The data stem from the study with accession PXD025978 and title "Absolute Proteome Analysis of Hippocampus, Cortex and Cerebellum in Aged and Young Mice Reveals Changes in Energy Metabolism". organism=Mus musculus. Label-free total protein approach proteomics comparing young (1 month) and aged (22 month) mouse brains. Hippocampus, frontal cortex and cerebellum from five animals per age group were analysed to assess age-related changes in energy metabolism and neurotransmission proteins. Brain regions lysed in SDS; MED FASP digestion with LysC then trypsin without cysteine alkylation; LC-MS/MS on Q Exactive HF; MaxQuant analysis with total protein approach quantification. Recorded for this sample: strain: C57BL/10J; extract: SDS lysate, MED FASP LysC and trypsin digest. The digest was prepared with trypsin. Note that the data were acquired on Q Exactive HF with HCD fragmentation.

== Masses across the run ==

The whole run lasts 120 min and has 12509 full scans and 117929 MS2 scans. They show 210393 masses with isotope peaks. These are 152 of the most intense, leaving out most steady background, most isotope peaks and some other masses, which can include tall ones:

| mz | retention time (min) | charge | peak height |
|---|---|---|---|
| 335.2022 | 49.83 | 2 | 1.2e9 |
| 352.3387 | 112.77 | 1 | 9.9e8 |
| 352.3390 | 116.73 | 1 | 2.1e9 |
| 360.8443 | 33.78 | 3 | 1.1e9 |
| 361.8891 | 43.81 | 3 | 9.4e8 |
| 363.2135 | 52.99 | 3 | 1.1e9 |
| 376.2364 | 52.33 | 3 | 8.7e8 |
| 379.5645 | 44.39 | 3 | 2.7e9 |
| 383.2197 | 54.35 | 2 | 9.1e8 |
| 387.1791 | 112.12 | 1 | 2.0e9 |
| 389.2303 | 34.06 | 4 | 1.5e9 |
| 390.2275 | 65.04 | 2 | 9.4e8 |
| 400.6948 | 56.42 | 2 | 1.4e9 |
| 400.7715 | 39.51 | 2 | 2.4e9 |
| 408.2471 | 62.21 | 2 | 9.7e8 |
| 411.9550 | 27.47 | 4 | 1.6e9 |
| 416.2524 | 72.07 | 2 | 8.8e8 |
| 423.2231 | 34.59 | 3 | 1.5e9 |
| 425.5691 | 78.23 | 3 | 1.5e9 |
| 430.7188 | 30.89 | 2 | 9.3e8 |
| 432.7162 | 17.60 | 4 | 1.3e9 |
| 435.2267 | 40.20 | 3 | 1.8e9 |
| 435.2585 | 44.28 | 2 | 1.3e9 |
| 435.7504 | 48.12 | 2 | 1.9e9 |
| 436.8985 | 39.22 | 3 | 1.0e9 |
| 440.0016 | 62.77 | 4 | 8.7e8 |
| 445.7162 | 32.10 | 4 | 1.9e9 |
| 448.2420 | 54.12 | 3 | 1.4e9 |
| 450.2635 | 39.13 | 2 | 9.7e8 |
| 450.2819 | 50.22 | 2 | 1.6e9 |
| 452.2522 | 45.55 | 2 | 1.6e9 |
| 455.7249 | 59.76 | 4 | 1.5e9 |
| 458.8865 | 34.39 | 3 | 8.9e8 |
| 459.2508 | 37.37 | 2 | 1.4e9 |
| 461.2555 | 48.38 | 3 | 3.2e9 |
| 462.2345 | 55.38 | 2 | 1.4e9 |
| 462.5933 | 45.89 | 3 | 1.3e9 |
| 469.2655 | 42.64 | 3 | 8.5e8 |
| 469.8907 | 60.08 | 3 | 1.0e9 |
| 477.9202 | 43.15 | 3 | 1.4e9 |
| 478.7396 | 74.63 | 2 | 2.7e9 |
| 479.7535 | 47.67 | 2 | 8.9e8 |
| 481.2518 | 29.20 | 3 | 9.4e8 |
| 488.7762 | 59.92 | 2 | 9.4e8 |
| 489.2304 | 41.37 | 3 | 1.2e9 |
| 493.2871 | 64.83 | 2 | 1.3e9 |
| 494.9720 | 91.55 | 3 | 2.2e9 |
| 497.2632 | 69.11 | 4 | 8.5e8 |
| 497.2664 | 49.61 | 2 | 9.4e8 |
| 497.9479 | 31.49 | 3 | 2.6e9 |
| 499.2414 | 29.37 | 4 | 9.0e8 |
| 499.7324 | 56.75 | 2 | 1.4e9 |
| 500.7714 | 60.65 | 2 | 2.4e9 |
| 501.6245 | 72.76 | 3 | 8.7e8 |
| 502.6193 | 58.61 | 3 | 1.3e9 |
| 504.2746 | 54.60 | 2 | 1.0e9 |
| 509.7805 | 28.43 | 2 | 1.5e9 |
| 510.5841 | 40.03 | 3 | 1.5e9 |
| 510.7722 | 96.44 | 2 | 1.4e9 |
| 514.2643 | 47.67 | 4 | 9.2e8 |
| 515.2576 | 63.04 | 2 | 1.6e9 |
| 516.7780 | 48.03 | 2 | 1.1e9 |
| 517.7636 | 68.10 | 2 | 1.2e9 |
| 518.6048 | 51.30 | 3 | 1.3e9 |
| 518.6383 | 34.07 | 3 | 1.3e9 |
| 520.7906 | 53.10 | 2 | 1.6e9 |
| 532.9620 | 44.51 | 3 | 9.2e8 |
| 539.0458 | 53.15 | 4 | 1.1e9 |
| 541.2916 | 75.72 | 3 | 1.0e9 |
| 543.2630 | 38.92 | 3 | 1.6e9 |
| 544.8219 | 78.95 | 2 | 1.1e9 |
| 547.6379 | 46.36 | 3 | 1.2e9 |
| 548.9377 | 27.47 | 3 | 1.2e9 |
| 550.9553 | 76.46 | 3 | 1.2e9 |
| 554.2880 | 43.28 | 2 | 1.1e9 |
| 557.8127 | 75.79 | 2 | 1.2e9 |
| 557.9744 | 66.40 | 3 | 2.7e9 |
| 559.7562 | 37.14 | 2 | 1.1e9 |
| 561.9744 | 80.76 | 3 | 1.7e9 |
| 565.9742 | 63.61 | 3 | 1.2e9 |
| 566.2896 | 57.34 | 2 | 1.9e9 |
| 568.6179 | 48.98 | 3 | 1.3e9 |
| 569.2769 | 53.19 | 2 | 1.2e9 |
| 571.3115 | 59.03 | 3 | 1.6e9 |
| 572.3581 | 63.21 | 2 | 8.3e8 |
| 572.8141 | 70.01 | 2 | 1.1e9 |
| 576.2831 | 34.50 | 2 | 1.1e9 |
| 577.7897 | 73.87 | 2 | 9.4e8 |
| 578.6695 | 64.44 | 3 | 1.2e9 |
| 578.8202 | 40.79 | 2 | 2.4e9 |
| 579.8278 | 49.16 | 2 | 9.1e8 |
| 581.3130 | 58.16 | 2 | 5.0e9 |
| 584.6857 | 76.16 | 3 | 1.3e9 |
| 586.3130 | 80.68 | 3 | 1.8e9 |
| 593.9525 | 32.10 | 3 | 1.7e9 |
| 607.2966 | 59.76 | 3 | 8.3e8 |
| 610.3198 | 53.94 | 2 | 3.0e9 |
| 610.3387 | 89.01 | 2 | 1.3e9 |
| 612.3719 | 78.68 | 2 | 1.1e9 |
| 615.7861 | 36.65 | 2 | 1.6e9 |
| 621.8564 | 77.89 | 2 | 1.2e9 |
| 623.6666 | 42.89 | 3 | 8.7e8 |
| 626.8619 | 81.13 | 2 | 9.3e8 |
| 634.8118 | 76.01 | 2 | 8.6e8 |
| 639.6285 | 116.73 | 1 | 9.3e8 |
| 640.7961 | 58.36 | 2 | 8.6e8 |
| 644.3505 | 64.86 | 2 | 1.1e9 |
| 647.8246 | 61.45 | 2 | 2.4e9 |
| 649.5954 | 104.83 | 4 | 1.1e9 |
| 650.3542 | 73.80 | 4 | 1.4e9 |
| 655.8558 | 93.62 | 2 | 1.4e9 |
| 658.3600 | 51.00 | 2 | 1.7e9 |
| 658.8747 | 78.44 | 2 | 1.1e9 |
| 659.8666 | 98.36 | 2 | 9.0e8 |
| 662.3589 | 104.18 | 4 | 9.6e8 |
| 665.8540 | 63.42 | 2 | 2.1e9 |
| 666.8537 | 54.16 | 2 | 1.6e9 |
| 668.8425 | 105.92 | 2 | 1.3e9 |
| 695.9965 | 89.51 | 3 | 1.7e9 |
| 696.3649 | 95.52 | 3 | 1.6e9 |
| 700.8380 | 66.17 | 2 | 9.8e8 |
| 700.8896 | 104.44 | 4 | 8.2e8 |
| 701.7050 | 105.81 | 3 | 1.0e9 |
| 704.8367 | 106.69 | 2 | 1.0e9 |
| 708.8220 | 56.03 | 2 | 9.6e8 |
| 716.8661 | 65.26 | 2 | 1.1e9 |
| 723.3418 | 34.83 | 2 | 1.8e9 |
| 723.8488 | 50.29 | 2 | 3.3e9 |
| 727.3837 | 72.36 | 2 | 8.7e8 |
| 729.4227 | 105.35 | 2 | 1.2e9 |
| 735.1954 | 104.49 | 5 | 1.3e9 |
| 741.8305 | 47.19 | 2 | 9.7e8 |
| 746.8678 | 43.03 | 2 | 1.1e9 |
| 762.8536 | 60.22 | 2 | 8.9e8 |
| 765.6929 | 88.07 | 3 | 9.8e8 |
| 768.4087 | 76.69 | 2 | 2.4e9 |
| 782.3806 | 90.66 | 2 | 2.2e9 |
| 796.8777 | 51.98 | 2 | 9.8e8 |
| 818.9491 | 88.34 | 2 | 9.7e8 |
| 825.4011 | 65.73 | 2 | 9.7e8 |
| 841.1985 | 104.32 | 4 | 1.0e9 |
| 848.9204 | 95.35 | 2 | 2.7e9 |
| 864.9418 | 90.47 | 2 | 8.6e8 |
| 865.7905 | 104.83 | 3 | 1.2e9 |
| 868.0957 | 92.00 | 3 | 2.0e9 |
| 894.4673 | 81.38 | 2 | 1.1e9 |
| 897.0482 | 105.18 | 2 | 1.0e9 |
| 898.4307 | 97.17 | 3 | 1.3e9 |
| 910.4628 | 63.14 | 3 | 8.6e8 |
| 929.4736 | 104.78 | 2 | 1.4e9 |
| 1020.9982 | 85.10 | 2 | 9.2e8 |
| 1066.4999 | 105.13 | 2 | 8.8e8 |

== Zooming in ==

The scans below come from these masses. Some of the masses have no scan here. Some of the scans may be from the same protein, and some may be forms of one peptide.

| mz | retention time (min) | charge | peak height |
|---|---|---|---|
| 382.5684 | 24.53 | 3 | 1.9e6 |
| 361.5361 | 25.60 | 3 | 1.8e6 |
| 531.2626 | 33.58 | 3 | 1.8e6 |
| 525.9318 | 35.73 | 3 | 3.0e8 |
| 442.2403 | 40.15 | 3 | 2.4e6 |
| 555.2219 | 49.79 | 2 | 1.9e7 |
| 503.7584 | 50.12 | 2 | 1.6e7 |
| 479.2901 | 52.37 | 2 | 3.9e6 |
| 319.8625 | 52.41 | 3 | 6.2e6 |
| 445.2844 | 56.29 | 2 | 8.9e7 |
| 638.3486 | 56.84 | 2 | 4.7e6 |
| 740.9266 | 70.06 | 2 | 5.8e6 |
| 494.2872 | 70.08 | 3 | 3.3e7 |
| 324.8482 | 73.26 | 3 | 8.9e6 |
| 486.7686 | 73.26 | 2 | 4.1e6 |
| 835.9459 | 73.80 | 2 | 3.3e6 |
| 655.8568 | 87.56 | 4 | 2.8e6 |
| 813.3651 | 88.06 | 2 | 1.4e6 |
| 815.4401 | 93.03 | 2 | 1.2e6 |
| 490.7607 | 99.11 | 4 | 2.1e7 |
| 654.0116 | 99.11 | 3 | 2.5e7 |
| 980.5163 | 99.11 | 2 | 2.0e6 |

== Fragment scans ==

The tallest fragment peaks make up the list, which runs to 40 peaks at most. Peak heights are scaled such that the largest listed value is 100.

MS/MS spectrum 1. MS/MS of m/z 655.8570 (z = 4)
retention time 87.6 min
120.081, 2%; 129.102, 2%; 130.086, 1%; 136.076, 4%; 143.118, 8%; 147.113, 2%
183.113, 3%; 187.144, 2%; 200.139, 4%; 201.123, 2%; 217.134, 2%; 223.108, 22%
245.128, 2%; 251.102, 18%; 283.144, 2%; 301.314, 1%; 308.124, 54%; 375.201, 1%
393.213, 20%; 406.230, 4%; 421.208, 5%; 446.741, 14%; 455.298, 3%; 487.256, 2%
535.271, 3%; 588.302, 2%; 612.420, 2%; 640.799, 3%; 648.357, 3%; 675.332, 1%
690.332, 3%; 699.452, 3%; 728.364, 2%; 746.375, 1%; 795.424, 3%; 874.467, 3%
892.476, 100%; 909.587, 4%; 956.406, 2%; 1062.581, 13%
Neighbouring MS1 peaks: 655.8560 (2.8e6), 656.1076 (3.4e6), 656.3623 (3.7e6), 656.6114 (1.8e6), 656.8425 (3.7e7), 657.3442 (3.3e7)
Ion assignments: [(120.081, "F immonium"), (129.102, "y1-H2O"), (130.086, "y1-NH3"), (147.113, "y1"), (200.139, "a2"), (455.298, "y8++"), (612.420, "y5"), (640.799, "b12-H2O++"), (690.332, "b13-H2O++"), (699.452, "y6"), (909.587, "y8")]
Best candidate: QVTLGAFGHEEEVISNPLSPRVIK - low
From: Phosphorylase b kinase regulatory subunit beta (Phkb, Q7TSH2), if the peptide is right
Likely co-fragmented peptide: SYGIPFIETSAK, charge 2, m/z 656.84; its peaks: b2 251.102, b3 308.124, y4 406.230, b4 421.208, y5 535.271, y6 648.357, y7 795.424, y8 892.476, y10 1062.581

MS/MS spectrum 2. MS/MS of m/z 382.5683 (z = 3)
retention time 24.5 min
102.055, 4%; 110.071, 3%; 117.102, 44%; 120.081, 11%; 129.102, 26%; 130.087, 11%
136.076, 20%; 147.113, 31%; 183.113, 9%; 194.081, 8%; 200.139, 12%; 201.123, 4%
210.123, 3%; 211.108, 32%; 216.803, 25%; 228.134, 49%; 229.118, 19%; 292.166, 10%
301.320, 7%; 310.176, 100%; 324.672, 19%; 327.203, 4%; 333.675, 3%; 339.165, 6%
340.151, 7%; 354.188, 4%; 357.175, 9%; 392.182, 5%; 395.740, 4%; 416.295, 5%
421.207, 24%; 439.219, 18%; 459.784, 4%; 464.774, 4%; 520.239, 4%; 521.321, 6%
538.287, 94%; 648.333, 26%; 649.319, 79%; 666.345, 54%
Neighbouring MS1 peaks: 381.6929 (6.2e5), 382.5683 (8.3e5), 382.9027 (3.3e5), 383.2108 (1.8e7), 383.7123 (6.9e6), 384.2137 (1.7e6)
Ion assignments: [(120.081, "F immonium"), (129.102, "y1-H2O"), (130.087, "y1-NH3"), (147.113, "y1"), (200.139, "a2"), (210.123, "b2-H2O"), (211.108, "b2-NH3"), (228.134, "b2"), (292.166, "b5++"), (416.295, "y3"), (459.784, "y7++")]
Best candidate: NIRQAFIRK - high
From: Protein lifeguard 1 (Grina, Q9ESF4)

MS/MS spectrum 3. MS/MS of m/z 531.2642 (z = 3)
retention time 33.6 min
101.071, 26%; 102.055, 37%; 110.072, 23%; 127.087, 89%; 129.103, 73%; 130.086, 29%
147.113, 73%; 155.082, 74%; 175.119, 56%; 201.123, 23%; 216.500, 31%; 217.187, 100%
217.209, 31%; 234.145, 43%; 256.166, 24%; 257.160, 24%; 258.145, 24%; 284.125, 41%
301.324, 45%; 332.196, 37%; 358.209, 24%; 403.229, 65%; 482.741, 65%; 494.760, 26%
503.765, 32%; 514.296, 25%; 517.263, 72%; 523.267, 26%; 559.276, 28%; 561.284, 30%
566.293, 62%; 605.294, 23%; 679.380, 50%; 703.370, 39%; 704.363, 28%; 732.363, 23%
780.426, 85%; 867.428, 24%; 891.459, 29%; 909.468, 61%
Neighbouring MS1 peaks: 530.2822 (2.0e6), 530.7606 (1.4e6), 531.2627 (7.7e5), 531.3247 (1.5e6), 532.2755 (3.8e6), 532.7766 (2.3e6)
Ion assignments: [(102.055, "E immonium"), (129.103, "y1-H2O"), (130.086, "y1-NH3"), (147.113, "y1"), (234.145, "y2"), (517.263, "y5"), (561.284, "b5"), (732.363, "y7")]
Best candidate: TGRVM[+15.9949]LGETNPADSK - high
From: Nucleoside diphosphate kinase (Nme1nme2, E9PZF0) (or a close relative)

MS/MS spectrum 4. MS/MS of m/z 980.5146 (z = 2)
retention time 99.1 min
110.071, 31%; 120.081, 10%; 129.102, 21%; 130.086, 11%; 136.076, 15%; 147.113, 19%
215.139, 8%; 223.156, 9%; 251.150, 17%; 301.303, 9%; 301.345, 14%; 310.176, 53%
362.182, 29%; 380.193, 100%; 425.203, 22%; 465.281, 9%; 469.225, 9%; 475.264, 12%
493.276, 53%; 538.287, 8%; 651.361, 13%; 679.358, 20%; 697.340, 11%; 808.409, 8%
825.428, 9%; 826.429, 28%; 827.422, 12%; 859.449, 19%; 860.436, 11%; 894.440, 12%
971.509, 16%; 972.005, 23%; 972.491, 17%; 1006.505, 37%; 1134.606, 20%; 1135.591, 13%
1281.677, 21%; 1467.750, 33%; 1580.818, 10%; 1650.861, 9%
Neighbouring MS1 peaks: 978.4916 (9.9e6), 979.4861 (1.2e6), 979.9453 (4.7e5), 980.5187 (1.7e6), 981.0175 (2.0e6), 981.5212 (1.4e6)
Ion assignments: [(110.071, "H immonium"), (120.081, "F immonium"), (129.102, "y1-H2O"), (130.086, "y1-NH3"), (136.076, "Y immonium"), (147.113, "y1"), (215.139, "a2"), (223.156, "int(IH-CO)"), (251.150, "int(IH)"), (310.176, "y2"), (362.182, "b3-H2O"), (380.193, "b3"), (425.203, "y3"), (465.281, "a4"), (469.225, "int(PEEL)"), (475.264, "b4-H2O"), (493.276, "b4"), (538.287, "y4"), (651.361, "a5"), (679.358, "b5"), (697.340, "int(PEELID)"), (808.409, "b6-H2O"), (826.429, "b6"), (859.449, "y13++"), (971.509, "precursor-H2O++"), (972.005, "precursor-NH3++"), (1006.505, "y8"), (1134.606, "y9"), (1281.677, "y10"), (1467.750, "y11"), (1580.818, "y12"), (1650.861, "b13")]
Best candidate: EIHLWFKPEELIDYK - very high
From: Nucleoside diphosphate kinase (Nme1nme2, E9PZF0)

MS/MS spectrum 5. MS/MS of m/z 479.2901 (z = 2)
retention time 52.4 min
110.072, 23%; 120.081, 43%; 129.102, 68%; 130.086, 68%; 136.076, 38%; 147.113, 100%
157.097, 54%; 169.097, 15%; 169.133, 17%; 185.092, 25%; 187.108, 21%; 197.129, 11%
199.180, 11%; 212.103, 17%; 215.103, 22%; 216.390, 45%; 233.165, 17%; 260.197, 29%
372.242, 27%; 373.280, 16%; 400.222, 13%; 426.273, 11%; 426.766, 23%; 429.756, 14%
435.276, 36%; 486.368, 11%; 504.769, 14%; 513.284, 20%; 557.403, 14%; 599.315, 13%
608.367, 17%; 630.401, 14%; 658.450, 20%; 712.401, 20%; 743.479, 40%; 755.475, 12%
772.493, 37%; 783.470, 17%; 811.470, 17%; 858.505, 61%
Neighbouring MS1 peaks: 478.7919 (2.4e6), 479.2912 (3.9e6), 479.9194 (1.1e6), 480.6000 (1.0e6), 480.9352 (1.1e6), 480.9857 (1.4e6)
Ion assignments: [(129.102, "y1-H2O"), (130.086, "y1-NH3"), (147.113, "y1"), (187.108, "a2"), (215.103, "b2"), (372.242, "y6++"), (429.756, "y7++"), (599.315, "b5"), (712.401, "b6"), (743.479, "y6"), (783.470, "a7"), (811.470, "b7"), (858.505, "y7")]
Best candidate: VDLDRLVK - very high
From: Phosphorylase b kinase regulatory subunit beta (Phkb, Q7TSH2)

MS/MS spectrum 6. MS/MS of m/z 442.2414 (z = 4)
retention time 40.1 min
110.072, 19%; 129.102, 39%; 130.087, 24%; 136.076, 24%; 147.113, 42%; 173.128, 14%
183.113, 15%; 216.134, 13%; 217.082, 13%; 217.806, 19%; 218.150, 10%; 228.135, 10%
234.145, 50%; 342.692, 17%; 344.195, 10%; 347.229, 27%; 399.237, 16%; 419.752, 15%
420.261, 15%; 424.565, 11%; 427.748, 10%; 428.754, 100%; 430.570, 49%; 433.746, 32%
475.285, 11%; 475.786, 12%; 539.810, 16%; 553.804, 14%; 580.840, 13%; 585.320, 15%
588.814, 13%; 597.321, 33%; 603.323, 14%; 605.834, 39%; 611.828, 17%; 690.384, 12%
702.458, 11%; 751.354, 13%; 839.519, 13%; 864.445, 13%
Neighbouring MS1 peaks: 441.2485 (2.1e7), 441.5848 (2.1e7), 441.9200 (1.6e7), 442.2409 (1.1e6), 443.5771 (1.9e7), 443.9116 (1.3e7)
Ion assignments: [(110.072, "H immonium"), (129.102, "y1-H2O"), (130.087, "y1-NH3"), (147.113, "y1"), (173.128, "a2"), (183.113, "b2-H2O"), (218.150, "y2"), (585.320, "y10++"), (597.321, "b6"), (690.384, "y12++")]
Best candidate: VTDAPIHTTRDELVAK - high
From: CDKN2A-interacting protein (Cdkn2aip, Q8BI72)

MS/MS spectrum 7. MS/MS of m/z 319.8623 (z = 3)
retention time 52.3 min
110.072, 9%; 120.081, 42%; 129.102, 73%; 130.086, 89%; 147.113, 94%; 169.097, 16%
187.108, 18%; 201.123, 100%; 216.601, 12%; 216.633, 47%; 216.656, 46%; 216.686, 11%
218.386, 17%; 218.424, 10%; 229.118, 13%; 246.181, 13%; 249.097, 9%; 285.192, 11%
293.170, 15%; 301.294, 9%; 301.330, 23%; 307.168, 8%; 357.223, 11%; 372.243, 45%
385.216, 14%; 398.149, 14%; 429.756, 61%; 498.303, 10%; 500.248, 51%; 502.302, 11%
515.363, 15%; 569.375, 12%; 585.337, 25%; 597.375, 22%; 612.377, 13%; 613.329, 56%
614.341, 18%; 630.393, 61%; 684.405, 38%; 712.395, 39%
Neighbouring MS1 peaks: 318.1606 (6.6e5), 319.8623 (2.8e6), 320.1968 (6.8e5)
The same neutral mass as scan 5, in a different charge state and at about the same time. The peaks in common include scan 5's b6, y1, y6++ and y7++.
Ion assignments: [(129.102, "y1-H2O"), (130.086, "y1-NH3"), (147.113, "y1"), (187.108, "a2"), (246.181, "y2"), (372.243, "y6++"), (385.216, "int(LDR)"), (429.756, "y7++"), (498.303, "int(LDRL)"), (500.248, "int(DLDR)"), (515.363, "y4"), (612.377, "y5-H2O"), (630.393, "y5"), (684.405, "a6"), (712.395, "b6")]
Best candidate: VDLDRLVK - very high
From: Phosphorylase b kinase regulatory subunit beta (Phkb, Q7TSH2)

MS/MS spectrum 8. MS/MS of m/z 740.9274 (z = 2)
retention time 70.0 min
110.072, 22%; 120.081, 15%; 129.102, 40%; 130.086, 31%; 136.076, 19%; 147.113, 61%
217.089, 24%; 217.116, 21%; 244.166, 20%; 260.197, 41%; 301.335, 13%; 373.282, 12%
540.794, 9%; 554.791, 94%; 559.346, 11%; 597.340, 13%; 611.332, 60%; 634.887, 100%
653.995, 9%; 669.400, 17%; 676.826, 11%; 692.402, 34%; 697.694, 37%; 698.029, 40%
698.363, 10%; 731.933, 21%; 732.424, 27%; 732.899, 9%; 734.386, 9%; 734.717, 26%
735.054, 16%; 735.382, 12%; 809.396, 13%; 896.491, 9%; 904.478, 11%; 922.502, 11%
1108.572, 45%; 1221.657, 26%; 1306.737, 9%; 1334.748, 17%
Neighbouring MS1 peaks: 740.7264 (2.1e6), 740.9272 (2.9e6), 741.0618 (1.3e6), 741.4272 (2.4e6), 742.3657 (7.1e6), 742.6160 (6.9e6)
Ion assignments: [(129.102, "y1-H2O"), (130.086, "y1-NH3"), (147.113, "y1"), (260.197, "y2"), (373.282, "y3"), (554.791, "b11++"), (559.346, "y5"), (611.332, "b12++"), (634.887, "y12++"), (692.402, "y13++"), (922.502, "b9"), (1108.572, "b11"), (1221.657, "b12"), (1334.748, "b13")]
Best candidate: PDGVQRGLVGEIIK - high
From: Nucleoside diphosphate kinase (Nme1nme2, E9PZF0) (or a close relative)

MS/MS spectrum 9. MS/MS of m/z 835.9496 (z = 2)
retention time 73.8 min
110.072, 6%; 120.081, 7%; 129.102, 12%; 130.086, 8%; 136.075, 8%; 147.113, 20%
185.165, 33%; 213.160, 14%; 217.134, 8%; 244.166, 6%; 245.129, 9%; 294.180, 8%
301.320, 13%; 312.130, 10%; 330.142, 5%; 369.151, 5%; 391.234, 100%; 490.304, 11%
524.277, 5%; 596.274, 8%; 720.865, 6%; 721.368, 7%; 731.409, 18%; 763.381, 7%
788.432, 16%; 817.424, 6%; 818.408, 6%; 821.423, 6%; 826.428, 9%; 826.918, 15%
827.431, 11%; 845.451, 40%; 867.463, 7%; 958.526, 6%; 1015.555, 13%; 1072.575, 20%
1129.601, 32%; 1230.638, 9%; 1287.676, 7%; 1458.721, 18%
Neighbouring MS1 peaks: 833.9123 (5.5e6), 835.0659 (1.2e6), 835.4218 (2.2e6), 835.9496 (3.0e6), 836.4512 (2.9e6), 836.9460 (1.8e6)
Ion assignments: [(120.081, "F immonium"), (129.102, "y1-H2O"), (130.086, "y1-NH3"), (147.113, "y1"), (185.165, "a2"), (213.160, "b2"), (217.134, "int(PF-CO)"), (245.129, "int(PF)"), (294.180, "y2"), (391.234, "y3"), (490.304, "y4"), (524.277, "b7-H2O"), (720.865, "y18-H2O++"), (721.368, "y18-NH3++"), (731.409, "y7"), (788.432, "y8"), (826.428, "b11"), (827.431, "precursor-NH3++"), (845.451, "y9"), (958.526, "y10"), (1015.555, "y11"), (1072.575, "y12"), (1129.601, "y13"), (1230.638, "y14"), (1287.676, "y15"), (1458.721, "y18")]
Best candidate: VLGGGGTGGGLGGPGSVPFK - very high
From: Protocadherin 17 (Pcdh17, Q5HZI5)

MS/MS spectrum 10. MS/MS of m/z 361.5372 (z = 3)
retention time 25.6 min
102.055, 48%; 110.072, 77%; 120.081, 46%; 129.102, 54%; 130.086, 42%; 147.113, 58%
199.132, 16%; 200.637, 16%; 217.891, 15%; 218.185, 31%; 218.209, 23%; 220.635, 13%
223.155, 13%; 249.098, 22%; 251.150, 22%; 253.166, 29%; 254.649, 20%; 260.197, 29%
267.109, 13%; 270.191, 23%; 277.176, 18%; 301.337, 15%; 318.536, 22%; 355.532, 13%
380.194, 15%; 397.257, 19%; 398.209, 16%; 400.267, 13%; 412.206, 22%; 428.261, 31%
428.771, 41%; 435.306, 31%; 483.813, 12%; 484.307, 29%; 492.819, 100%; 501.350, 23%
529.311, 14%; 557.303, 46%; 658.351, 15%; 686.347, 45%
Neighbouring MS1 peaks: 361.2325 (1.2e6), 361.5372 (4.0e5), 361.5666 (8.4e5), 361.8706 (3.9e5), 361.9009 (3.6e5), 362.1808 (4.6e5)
Ion assignments: [(102.055, "E immonium"), (110.072, "H immonium"), (129.102, "y1-H2O"), (130.086, "y1-NH3"), (147.113, "y1"), (199.132, "y3++"), (223.155, "int(HL-CO)"), (249.098, "int(EH-H2O)"), (251.150, "int(HL)"), (253.166, "b2-NH3"), (254.649, "y4-H2O++"), (260.197, "y2"), (267.109, "int(EH)"), (270.191, "b2"), (355.532, "precursor-H2O+++"), (380.194, "int(EHL)"), (397.257, "y3"), (400.267, "a4"), (412.206, "b7++"), (428.261, "b4"), (529.311, "a5"), (557.303, "b5"), (658.351, "a6"), (686.347, "b6")]
Best candidate: LRASEEHLK - very high
From: Nucleoside diphosphate kinase (Nme1nme2, E9PZF0)

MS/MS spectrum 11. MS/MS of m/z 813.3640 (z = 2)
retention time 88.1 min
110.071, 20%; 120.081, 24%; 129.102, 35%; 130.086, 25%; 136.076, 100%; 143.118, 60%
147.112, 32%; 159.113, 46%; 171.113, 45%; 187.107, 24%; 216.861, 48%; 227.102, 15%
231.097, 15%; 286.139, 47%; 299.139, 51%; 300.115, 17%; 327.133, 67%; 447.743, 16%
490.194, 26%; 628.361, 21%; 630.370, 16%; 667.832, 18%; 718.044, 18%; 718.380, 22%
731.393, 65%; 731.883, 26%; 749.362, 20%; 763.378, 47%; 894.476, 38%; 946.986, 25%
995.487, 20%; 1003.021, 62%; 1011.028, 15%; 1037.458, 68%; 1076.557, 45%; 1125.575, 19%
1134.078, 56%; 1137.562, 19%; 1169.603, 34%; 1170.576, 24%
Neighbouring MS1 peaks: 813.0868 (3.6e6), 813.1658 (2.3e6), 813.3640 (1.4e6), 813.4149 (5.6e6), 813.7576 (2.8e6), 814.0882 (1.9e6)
Ion assignments: [(120.081, "F immonium"), (129.102, "y1-H2O"), (130.086, "y1-NH3"), (136.076, "Y immonium"), (147.112, "y1"), (299.139, "a2"), (327.133, "b2"), (490.194, "b3"), (1037.458, "y9")]
Best candidate: YYYVPADFVECEK - high
From: Phosphorylase b kinase regulatory subunit beta (Phkb, Q7TSH2)

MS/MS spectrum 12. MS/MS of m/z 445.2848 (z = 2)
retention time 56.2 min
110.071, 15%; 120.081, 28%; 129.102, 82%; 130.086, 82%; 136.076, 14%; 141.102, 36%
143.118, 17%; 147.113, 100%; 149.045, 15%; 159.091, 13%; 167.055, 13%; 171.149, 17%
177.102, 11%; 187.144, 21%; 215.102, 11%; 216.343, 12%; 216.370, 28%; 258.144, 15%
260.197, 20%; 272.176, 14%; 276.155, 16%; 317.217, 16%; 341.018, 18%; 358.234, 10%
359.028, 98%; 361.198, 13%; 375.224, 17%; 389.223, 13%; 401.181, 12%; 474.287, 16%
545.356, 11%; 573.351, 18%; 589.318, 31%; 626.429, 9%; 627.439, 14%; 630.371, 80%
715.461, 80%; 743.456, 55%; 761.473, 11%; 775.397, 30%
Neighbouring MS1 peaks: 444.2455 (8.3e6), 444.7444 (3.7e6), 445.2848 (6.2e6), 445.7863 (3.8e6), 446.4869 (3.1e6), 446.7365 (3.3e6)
Ion assignments: [(120.081, "F immonium"), (129.102, "y1-H2O"), (130.086, "y1-NH3"), (147.113, "y1"), (177.102, "a2"), (260.197, "y2"), (317.217, "y3"), (361.198, "b3"), (545.356, "a5"), (573.351, "b5"), (630.371, "b6"), (715.461, "a7"), (743.456, "b7")]
Best candidate: GFRLVGLK - very high
From: Nucleoside diphosphate kinase (Nme1nme2, E9PZF0)

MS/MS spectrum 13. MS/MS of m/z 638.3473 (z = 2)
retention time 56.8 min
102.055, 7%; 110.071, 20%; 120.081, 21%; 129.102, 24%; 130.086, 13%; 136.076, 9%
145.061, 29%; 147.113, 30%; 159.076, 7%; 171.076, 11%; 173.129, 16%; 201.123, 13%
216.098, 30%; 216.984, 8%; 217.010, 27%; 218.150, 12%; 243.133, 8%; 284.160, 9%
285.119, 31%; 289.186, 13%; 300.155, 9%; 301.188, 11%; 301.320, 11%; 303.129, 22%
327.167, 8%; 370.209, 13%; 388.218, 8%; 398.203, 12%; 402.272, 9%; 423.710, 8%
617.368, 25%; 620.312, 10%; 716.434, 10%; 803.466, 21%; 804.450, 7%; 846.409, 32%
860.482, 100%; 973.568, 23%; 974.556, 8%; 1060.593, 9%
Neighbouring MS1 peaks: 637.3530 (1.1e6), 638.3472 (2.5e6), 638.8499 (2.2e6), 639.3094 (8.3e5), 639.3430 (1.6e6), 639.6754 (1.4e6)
Ion assignments: [(129.102, "y1-H2O"), (130.086, "y1-NH3"), (145.061, "b2"), (147.113, "y1"), (159.076, "int(AS)"), (201.123, "y2-NH3"), (216.098, "b3"), (218.150, "y2"), (285.119, "b4-H2O"), (289.186, "y3"), (303.129, "b4"), (398.203, "b5-H2O"), (402.272, "y4"), (617.368, "y6"), (716.434, "y7"), (803.466, "y8"), (860.482, "y9"), (973.568, "y10"), (1060.593, "y11")]
Best candidate: SGASLGSVSQLAAK - very high
From: CDKN2A-interacting protein (Cdkn2aip, Q8BI72)

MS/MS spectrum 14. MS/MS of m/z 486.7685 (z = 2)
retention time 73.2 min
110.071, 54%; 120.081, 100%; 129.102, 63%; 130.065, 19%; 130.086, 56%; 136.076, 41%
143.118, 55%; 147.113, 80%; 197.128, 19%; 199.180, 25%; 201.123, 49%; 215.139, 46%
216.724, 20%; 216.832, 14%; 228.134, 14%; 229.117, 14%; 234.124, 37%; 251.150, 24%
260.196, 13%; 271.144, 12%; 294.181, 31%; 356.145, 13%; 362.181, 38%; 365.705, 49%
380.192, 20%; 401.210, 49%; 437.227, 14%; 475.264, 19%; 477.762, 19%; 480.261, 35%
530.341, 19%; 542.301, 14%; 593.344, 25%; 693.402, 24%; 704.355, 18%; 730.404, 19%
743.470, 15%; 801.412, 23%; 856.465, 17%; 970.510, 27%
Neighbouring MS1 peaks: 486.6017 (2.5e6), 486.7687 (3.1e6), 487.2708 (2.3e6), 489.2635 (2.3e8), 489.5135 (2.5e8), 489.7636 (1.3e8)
Compared with scan 4, this peptide measures about 987.49 Da lighter. The peaks in common include that scan's b3 and y1. Shifted by that mass, divided by the ion's charge: scan 4's y10 to 294.181 (y2 here), y11 to 480.261 (y3 here), y13++ to 365.705 (y5++ here).
Ion assignments: [(110.071, "H immonium"), (120.081, "F immonium"), (129.102, "y1-H2O"), (130.086, "y1-NH3"), (147.113, "y1"), (215.139, "a2"), (251.150, "int(IH)"), (294.181, "y2"), (362.181, "b3-H2O"), (365.705, "y5++"), (380.192, "b3"), (437.227, "int(HLW)"), (475.264, "b4-H2O"), (477.762, "precursor-H2O++"), (480.261, "y3"), (593.344, "y4"), (730.404, "y5")]
Best candidate: EIHLWFK - very high
From: Nucleoside diphosphate kinase (Nme1nme2, E9PZF0)

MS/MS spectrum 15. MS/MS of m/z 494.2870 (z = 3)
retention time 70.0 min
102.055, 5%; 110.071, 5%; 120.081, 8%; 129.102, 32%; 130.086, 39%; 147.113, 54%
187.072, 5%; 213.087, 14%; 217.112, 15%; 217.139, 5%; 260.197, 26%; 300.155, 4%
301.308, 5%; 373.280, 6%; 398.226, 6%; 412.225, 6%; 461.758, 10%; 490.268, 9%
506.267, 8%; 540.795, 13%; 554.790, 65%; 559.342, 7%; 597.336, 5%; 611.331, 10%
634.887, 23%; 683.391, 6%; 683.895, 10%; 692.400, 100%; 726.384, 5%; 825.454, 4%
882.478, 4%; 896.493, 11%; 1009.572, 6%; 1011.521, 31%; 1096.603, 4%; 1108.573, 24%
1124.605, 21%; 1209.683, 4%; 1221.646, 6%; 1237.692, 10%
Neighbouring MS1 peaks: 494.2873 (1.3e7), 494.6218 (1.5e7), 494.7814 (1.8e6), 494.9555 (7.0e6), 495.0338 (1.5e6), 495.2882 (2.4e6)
Same neutral mass as scan 8, in a different charge state and at about the same time. Shared peaks include that scan's b12, b12++, y1, y2, y3, y5, y12++ and y13++.
Ion assignments: [(102.055, "E immonium"), (129.102, "y1-H2O"), (130.086, "y1-NH3"), (147.113, "y1"), (187.072, "int(GE)"), (213.087, "b2"), (260.197, "y2"), (300.155, "int(GEI)"), (373.280, "y3"), (412.225, "b8++"), (461.758, "b9++"), (490.268, "b10++"), (554.790, "b11++"), (559.342, "y5"), (611.331, "b12++"), (634.887, "y12++"), (683.391, "y13-H2O++"), (692.400, "y13++"), (1108.573, "b11"), (1221.646, "b12")]
Best candidate: PDGVQRGLVGEIIK - very high
From: Nucleoside diphosphate kinase (Nme1nme2, E9PZF0) (or a close relative)

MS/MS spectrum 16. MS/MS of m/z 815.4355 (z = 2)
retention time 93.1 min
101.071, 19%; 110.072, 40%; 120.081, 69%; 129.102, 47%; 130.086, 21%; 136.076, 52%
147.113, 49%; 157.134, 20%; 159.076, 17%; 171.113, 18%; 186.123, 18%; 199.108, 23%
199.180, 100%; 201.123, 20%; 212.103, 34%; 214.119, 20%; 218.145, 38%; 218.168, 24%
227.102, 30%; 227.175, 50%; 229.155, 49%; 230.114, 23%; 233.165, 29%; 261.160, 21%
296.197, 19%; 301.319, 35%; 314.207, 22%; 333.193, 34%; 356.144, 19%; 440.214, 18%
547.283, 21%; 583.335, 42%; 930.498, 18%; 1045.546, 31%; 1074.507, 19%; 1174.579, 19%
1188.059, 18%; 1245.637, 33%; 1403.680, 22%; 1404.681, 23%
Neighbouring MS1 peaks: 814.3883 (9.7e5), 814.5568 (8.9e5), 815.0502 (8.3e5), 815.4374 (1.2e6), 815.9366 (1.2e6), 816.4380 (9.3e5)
Ion assignments: [(110.072, "H immonium"), (120.081, "F immonium"), (129.102, "y1-H2O"), (130.086, "y1-NH3"), (147.113, "y1"), (159.076, "int(SA)"), (199.180, "a2"), (201.123, "int(LS)"), (212.103, "int(SAA-H2O)"), (227.175, "b2"), (230.114, "int(SAA)"), (296.197, "b3-H2O"), (314.207, "b3"), (333.193, "y2"), (583.335, "y4"), (1045.546, "y8"), (1174.579, "y9")]
Best candidate: LLSAAEDTFVHIWK - very high
From: WD repeat-containing protein 54 (Wdr54, Q9R0D8)

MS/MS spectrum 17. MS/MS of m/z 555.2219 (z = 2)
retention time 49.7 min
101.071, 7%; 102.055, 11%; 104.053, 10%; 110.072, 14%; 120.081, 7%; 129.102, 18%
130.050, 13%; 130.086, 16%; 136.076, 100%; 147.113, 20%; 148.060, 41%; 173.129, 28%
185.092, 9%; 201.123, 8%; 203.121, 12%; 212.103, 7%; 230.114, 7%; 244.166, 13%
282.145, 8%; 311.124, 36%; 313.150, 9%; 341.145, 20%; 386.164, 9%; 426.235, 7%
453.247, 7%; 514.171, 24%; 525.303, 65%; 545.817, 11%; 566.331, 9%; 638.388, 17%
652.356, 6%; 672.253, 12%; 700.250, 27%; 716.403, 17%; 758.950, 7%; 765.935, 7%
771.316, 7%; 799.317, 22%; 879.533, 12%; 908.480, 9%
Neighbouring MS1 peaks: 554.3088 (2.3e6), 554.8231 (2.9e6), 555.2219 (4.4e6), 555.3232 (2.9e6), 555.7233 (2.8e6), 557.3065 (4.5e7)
Ion assignments: [(102.055, "E immonium"), (110.072, "H immonium"), (130.050, "y1-H2O"), (136.076, "Y immonium"), (148.060, "y1"), (311.124, "y2"), (514.171, "b5"), (672.253, "a6"), (700.250, "b6"), (799.317, "b7")]
Best candidate: SCAHDWVYE - very high
From: Nucleoside diphosphate kinase (Nme1nme2, E9PZF0)

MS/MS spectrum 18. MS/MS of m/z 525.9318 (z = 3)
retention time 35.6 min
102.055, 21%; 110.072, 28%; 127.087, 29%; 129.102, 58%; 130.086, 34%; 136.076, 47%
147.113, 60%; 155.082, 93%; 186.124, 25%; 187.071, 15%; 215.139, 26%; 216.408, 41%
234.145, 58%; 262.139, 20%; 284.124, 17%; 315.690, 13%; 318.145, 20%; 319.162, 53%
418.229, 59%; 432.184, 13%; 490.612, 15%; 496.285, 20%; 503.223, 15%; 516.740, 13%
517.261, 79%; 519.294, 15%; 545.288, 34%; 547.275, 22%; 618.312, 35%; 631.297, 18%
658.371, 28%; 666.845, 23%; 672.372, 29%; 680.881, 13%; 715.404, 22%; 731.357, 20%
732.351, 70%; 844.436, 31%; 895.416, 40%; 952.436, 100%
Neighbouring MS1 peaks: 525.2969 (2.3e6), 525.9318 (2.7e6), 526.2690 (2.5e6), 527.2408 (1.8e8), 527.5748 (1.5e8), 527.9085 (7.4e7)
Compared with scan 3, the neutral mass is about 16.00 Da lighter. Shared peaks include that scan's y1, y2, y5 and y7. Moved by the same mass: that scan's b5 to 545.288.
Ion assignments: [(102.055, "E immonium"), (129.102, "y1-H2O"), (130.086, "y1-NH3"), (147.113, "y1"), (234.145, "y2"), (284.124, "int(PAD)"), (517.261, "y5"), (545.288, "b5"), (658.371, "b6"), (732.351, "y7"), (844.436, "b8")]
Best candidate: TGRVMLGETNPADSK - very high
From: Nucleoside diphosphate kinase (Nme1nme2, E9PZF0) (or a close relative)

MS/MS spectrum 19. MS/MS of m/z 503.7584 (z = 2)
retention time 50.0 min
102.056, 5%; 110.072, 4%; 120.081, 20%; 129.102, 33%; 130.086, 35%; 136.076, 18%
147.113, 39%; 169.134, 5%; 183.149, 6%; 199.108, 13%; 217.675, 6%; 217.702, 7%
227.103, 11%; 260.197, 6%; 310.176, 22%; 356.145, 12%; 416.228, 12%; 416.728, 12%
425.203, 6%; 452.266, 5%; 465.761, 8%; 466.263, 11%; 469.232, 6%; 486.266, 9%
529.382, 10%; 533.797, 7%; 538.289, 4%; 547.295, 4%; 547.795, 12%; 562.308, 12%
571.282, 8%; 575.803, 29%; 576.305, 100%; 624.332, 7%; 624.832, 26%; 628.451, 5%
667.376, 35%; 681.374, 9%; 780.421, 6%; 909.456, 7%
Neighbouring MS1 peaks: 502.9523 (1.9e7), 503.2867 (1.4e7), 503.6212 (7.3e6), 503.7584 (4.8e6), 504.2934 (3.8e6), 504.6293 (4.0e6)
Relative to scan 4, this peptide measures about 953.51 Da lighter. Shared peaks include that scan's y1, y2, y3 and y4.
Ion assignments: [(102.056, "E immonium"), (129.102, "y1-H2O"), (130.086, "y1-NH3"), (136.076, "Y immonium"), (147.113, "y1"), (199.108, "a2"), (227.103, "b2"), (310.176, "y2"), (356.145, "b3"), (425.203, "y3"), (469.232, "b4"), (538.289, "y4"), (780.421, "y6"), (909.456, "y7")]
Best candidate: PEELIDYK - very high
From: Nucleoside diphosphate kinase (Nme1nme2, E9PZF0)

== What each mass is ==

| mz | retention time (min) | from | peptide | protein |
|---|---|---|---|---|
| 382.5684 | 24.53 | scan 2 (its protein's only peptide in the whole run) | NIRQAFIRK | Grina (rests on one peptide) |
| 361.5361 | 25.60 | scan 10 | LRASEEHLK | Nme1nme2 |
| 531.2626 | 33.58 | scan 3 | TGRVM[+15.9949]LGETNPADSK | Nme1nme2 (or a close relative) |
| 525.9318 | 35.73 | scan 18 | TGRVMLGETNPADSK | Nme1nme2 (or a close relative) |
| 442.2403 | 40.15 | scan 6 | VTDAPIHTTRDELVAK | Cdkn2aip |
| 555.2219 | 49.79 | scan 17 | SCAHDWVYE | Nme1nme2 |
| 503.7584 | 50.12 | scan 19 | PEELIDYK | Nme1nme2 |
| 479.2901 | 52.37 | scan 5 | VDLDRLVK | Phkb |
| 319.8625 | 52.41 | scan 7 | VDLDRLVK | Phkb |
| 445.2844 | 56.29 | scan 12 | GFRLVGLK | Nme1nme2 |
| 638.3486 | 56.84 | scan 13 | SGASLGSVSQLAAK | Cdkn2aip |
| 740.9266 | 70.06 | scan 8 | PDGVQRGLVGEIIK | Nme1nme2 (or a close relative) |
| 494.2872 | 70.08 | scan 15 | PDGVQRGLVGEIIK | Nme1nme2 (or a close relative) |
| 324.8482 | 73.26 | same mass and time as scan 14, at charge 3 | EIHLWFK | Nme1nme2 |
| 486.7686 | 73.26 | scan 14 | EIHLWFK | Nme1nme2 |
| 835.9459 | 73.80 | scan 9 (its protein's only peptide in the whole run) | VLGGGGTGGGLGGPGSVPFK | Pcdh17 (rests on one peptide) |
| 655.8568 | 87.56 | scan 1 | QVTLGAFGHEEEVISNPLSPRVIK (uncertain) | Phkb, if the peptide is right |
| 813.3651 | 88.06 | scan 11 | YYYVPADFVECEK | Phkb |
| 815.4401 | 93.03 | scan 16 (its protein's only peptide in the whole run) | LLSAAEDTFVHIWK | Wdr54 (rests on one peptide) |
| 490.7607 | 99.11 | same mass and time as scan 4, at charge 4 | EIHLWFKPEELIDYK | Nme1nme2 |
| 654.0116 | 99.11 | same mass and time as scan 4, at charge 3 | EIHLWFKPEELIDYK | Nme1nme2 |
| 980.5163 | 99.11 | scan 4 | EIHLWFKPEELIDYK | Nme1nme2 |

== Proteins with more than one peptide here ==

- Scans 3, 4, 8, 10, 12, 14, 15, 17, 18 and 19: 8 peptides of Nucleoside diphosphate kinase (Nme1nme2, E9PZF0). These scans cover residues 13-26, 32-39, 86-100, 156-164 and 244-267 of its 267 residues. 2 of the peptides could also come from a close relative.
- Scans 5, 7 and 11: 2 peptides of Phosphorylase b kinase regulatory subunit beta (Phkb, Q7TSH2). These scans cover residues 401-413 and 1014-1021 of its 1085 residues. Scan 1 may belong here too.
- Scans 6 and 13: 2 peptides of CDKN2A-interacting protein (Cdkn2aip, Q8BI72). These scans cover residues 102-117 and 368-381 of its 563 residues.